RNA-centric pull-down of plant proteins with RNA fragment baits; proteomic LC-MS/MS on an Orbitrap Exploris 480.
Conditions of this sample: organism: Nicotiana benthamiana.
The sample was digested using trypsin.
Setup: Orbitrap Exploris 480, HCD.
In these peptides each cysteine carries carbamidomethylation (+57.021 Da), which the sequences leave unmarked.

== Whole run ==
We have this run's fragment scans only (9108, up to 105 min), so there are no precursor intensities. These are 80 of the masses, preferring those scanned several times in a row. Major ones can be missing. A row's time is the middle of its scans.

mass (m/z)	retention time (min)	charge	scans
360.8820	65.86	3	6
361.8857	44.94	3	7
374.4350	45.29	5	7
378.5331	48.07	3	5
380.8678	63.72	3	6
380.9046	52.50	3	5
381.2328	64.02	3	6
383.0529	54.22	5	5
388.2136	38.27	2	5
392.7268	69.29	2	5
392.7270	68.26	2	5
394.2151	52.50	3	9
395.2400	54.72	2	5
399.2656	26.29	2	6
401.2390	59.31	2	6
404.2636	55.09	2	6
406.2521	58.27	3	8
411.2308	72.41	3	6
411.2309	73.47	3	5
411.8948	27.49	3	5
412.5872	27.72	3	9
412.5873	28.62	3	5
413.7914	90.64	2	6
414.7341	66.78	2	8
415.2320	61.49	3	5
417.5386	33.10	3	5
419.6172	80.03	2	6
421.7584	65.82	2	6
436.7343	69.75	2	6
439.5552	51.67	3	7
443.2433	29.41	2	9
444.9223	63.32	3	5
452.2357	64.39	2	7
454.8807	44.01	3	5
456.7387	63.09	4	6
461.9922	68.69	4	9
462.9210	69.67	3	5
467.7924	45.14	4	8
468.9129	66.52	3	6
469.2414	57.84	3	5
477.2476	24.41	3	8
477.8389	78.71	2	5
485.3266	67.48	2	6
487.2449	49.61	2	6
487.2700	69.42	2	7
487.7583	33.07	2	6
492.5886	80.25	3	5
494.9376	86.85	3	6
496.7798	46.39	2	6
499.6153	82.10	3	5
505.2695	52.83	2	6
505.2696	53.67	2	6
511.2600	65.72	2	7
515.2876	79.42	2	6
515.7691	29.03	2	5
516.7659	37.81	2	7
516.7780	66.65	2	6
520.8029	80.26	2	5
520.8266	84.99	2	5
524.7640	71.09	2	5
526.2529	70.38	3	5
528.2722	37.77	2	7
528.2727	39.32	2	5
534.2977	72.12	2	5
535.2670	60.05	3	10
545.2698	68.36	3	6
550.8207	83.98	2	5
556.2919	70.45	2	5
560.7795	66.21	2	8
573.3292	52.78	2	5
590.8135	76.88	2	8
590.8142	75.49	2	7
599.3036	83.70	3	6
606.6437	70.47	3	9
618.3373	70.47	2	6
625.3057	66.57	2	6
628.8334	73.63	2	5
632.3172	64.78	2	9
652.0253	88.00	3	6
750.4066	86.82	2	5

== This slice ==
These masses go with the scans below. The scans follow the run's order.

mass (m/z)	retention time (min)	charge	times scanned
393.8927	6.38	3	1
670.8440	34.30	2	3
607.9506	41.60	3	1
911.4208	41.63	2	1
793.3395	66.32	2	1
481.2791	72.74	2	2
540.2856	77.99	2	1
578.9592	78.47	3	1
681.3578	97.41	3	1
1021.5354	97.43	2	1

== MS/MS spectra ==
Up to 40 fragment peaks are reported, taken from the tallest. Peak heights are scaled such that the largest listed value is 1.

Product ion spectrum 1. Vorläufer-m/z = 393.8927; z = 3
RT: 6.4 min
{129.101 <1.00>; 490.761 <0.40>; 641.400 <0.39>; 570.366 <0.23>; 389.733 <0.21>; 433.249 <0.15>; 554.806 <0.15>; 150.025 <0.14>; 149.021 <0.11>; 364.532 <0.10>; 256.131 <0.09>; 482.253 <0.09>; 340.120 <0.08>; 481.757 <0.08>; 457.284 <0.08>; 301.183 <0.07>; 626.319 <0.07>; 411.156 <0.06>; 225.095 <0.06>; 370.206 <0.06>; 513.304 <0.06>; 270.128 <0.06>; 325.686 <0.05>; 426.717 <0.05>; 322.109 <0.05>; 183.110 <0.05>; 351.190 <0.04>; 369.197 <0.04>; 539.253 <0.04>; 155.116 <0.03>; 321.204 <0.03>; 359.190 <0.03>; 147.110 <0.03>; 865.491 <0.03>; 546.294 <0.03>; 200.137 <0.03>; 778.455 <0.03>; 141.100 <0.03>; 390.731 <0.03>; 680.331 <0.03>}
Proposed sequence: AKDSHAIRPGK
Estimated confidence: 99%
Matched peaks:
- 147.110: y1
- 301.183: y3
- 457.284: y4
- 570.366: y5
- 641.400: y6
- 321.204: y6²⁺
- 778.455: y7
- 389.733: y7²⁺
- 865.491: y8
- 433.249: y8²⁺
- 490.761: y9²⁺
- 554.806: y10²⁺
- 370.206: y10³⁺
- 200.137: b2
- 539.253: b5
- 270.128: b5²⁺
- 129.101: y1-H2O
- 481.757: y9-H2O²⁺
- 482.253: y9-NH3²⁺
- 546.294: y10-NH3²⁺
- 183.110: b2-NH3
- 225.095: internal SH
- 322.109: internal DSH-H2O
- 340.120: internal DSH
- 411.156: internal DSHA

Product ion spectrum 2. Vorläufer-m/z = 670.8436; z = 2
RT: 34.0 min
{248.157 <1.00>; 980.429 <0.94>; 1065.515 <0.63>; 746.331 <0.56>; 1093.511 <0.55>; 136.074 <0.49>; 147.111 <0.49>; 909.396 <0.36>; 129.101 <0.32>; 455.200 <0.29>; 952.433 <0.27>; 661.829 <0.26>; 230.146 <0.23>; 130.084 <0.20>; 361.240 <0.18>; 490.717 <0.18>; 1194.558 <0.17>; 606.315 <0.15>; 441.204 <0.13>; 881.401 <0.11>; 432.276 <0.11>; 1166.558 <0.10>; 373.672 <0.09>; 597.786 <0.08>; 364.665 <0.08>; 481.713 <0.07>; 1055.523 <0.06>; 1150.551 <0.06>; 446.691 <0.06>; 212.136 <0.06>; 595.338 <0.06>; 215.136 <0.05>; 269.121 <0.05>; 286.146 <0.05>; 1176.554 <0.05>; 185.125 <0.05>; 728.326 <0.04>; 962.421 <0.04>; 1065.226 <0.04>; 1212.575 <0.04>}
Proposed sequence: ERTGSSQYAITK
Estimated confidence: 99%
Matched peaks:
- 147.111: y1
- 248.157: y2
- 361.240: y3
- 432.276: y4
- 595.338: y5
- 1055.523: y10
- 606.315: y11²⁺
- 286.146: b2
- 746.331: b7
- 373.672: b7²⁺
- 909.396: b8
- 455.200: b8²⁺
- 980.429: b9
- 490.717: b9²⁺
- 1093.511: b10
- 1194.558: b11
- 597.786: b11²⁺
- 129.101: y1-H2O
- 130.084: y1-NH3
- 230.146: y2-H2O
- 269.121: b2-NH3
- 728.326: b7-H2O
- 364.665: b7-H2O²⁺
- 446.691: b8-NH3²⁺
- 962.421: b9-H2O
- 481.713: b9-H2O²⁺
- 1176.554: b11-H2O
- 881.401: a8
- 952.433: a9
- 1065.515: a10
- 1166.558: a11
- 661.829: p-H2O²⁺
- 185.125: internal AI
- 215.136: internal IT
- 136.074: Imm-Y

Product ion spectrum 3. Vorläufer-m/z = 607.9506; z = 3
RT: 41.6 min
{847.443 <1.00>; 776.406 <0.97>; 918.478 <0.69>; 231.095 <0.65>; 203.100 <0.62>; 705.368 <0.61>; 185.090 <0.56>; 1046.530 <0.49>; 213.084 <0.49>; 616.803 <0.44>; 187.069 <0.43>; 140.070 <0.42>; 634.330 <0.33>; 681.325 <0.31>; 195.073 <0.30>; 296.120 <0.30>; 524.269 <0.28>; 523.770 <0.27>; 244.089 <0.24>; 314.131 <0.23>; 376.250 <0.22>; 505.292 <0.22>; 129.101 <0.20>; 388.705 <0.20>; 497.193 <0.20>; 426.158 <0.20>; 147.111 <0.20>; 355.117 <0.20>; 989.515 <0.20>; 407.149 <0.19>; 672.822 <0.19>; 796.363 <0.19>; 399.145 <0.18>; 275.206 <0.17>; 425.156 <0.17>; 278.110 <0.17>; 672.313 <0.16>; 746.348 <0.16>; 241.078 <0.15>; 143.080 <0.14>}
Proposed sequence: ETTEEGEGAAAAAEETKK
Estimated confidence: 99%
Matched peaks:
- 147.111: y1
- 275.206: y2
- 376.250: y3
- 505.292: y4
- 634.330: y5
- 705.368: y6
- 776.406: y7
- 388.705: y7²⁺
- 847.443: y8
- 918.478: y9
- 989.515: y10
- 1046.530: y11
- 523.770: y11²⁺
- 616.803: y13²⁺
- 681.325: y14²⁺
- 796.363: y16²⁺
- 231.095: b2
- 129.101: y1-H2O
- 672.313: y14-H2O²⁺
- 213.084: b2-H2O
- 314.131: b3-H2O
- 203.100: a2
- 143.080: internal AA
- 187.069: internal EG
- 244.089: internal GEG
- 524.269: y11²⁺ isotope

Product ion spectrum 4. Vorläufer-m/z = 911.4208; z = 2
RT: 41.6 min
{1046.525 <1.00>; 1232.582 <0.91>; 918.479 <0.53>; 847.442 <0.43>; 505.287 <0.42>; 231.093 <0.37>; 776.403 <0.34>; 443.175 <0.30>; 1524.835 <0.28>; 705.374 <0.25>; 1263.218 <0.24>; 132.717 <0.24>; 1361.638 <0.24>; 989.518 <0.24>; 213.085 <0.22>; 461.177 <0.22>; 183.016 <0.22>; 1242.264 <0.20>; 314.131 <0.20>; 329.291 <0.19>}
The same neutral mass as scan 3, at another charge and at about the same time. Recurring here: that scan's b2, y4, y6, y7, y8, y9, y10 and y11.
Proposed sequence: ETTEEGEGAAAAAEETKK
Estimated confidence: 90%
Matched peaks:
- 505.287: y4
- 705.374: y6
- 776.403: y7
- 847.442: y8
- 918.479: y9
- 989.518: y10
- 1046.525: y11
- 1232.582: y13
- 1361.638: y14
- 231.093: b2
- 461.177: b4
- 213.085: b2-H2O
- 314.131: b3-H2O
- 443.175: b4-H2O

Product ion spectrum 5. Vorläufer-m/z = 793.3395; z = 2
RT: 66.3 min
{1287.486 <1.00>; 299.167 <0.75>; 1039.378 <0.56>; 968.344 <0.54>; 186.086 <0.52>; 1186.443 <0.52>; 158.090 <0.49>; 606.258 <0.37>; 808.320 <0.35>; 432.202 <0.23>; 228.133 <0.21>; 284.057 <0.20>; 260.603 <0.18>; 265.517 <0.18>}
Proposed sequence: NAITFACSDSSPCR
Estimated confidence: 99%
Matched peaks:
- 606.258: y5
- 808.320: y7
- 968.344: y8
- 1039.378: y9
- 1186.443: y10
- 1287.486: y11
- 186.086: b2
- 299.167: b3
- 158.090: a2

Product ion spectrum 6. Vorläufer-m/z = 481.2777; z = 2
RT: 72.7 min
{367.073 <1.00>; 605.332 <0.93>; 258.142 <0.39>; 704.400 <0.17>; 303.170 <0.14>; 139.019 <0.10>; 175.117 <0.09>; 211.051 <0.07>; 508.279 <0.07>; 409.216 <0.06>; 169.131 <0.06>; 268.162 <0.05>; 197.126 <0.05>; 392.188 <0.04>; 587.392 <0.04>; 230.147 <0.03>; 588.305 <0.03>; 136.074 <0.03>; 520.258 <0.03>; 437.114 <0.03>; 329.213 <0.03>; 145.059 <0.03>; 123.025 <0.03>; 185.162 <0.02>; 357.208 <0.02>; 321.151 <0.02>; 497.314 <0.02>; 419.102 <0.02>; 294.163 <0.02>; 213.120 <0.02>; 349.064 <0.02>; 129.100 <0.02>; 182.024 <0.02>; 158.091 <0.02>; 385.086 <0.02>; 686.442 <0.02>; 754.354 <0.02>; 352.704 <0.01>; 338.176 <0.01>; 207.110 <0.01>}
Proposed sequence: SGIVPVAYR
Estimated confidence: 99%
Matched peaks:
- 175.117: y1
- 338.176: y2
- 409.216: y3
- 508.279: y4
- 605.332: y5
- 303.170: y5²⁺
- 704.400: y6
- 352.704: y6²⁺
- 145.059: b2
- 258.142: b3
- 357.208: b4
- 158.091: y1-NH3
- 321.151: y2-NH3
- 392.188: y3-NH3
- 588.305: y5-NH3
- 230.147: a3
- 329.213: a4
- 169.131: internal VP-CO
- 197.126: internal VP
- 268.162: internal PVA
- 136.074: Imm-Y

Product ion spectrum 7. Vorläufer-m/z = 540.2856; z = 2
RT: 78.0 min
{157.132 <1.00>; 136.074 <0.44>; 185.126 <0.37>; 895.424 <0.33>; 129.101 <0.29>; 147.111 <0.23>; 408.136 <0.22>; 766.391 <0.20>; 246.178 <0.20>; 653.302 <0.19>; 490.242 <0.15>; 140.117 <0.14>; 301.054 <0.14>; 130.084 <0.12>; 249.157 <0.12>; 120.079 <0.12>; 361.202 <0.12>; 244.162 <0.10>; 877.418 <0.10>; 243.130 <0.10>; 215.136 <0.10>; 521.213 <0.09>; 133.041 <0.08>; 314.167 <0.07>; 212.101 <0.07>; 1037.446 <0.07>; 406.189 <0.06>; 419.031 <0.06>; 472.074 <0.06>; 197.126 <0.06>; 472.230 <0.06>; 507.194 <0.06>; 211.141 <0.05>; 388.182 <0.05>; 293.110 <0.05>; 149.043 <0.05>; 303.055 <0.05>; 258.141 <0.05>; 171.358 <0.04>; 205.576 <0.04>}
Proposed sequence: ALELYEDVK
Estimated confidence: 99%
Matched peaks:
- 147.111: y1
- 246.178: y2
- 361.202: y3
- 490.242: y4
- 653.302: y5
- 766.391: y6
- 895.424: y7
- 185.126: b2
- 314.167: b3
- 129.101: y1-H2O
- 130.084: y1-NH3
- 472.230: y4-H2O
- 877.418: y7-H2O
- 157.132: a2
- 215.136: internal LE-CO
- 243.130: internal LE
- 293.110: internal YE
- 388.182: internal ELY-H2O
- 406.189: internal ELY
- 408.136: internal YED
- 136.074: Imm-Y

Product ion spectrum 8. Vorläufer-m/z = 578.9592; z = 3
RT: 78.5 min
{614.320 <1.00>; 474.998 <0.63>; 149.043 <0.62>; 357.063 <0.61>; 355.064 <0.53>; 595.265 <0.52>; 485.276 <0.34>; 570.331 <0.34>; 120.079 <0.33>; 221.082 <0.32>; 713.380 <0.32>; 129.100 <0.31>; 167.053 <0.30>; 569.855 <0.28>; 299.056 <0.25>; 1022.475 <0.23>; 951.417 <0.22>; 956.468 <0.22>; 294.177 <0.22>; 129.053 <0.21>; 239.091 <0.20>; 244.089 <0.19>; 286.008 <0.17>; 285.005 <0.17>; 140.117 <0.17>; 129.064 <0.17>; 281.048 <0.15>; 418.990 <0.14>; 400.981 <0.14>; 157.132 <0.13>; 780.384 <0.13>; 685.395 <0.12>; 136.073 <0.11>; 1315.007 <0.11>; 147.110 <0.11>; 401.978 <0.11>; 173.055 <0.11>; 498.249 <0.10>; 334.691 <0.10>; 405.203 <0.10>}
Proposed sequence: RISQEVAGDALGDEFK
Estimated confidence: 90%
Matched peaks:
- 147.110: y1
- 294.177: y2
- 595.265: y5
- 951.417: y9
- 1022.475: y10
- 485.276: b4
- 614.320: b5
- 713.380: b6
- 956.468: b9
- 129.100: y1-H2O
- 405.203: y3-H2O
- 685.395: a6
- 244.089: internal AGD
- 120.079: Imm-F

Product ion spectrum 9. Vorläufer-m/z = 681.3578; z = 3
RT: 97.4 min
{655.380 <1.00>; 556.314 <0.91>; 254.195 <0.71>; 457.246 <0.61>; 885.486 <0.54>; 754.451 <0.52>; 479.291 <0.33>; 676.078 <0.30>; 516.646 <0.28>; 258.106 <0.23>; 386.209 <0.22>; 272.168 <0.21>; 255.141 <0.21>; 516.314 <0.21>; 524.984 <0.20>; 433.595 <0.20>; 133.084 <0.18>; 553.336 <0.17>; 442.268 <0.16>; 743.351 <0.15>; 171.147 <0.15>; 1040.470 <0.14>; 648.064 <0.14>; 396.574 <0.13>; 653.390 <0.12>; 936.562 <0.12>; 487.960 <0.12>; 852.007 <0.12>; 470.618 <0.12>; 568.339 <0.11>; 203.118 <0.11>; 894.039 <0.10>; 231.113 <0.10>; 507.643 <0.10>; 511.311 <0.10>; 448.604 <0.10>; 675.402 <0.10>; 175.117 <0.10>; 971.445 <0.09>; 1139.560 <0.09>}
Proposed sequence: AGELTAAELDSVMVVVANPR
Estimated confidence: 98%
Matched peaks:
- 175.117: y1
- 272.168: y2
- 386.209: y3
- 457.246: y4
- 556.314: y5
- 655.380: y6
- 754.451: y7
- 885.486: y8
- 258.106: b3
- 743.351: b8
- 255.141: y2-NH3
- 1040.470: b11-H2O
- 203.118: internal VM-CO
- 231.113: internal VM

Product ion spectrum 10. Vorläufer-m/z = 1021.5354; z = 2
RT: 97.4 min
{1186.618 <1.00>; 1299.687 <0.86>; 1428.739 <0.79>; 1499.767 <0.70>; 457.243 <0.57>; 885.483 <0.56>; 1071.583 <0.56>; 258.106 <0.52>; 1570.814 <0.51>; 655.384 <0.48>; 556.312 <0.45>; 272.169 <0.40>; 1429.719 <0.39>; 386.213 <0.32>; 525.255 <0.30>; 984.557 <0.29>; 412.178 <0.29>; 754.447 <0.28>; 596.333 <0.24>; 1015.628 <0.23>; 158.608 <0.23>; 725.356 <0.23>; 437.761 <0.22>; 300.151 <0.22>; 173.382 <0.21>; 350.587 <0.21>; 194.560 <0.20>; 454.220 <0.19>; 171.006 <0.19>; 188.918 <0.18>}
The same neutral mass as scan 9, in a different charge state and at about the same time. Shared peaks include that scan's b3, y2, y3, y4, y5, y6, y7 and y8.
Proposed sequence: AGELTAAELDSVMVVVANPR
Estimated confidence: 99%
Matched peaks:
- 272.169: y2
- 386.213: y3
- 457.243: y4
- 556.312: y5
- 655.384: y6
- 754.447: y7
- 885.483: y8
- 984.557: y9
- 1071.583: y10
- 1186.618: y11
- 1299.687: y12
- 1428.739: y13
- 1499.767: y14
- 1570.814: y15
- 258.106: b3
- 454.220: b5-H2O
- 525.255: b6-H2O
- 300.151: internal GEL

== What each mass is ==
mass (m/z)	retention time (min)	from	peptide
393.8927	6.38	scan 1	AKDSHAIRPGK
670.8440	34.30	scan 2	ERTGSSQYAITK
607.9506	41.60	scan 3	ETTEEGEGAAAAAEETKK
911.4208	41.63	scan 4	ETTEEGEGAAAAAEETKK
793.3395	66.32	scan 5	NAITFACSDSSPCR
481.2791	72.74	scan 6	SGIVPVAYR
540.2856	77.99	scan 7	ALELYEDVK
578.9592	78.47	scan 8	RISQEVAGDALGDEFK
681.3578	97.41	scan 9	AGELTAAELDSVMVVVANPR
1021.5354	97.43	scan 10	AGELTAAELDSVMVVVANPR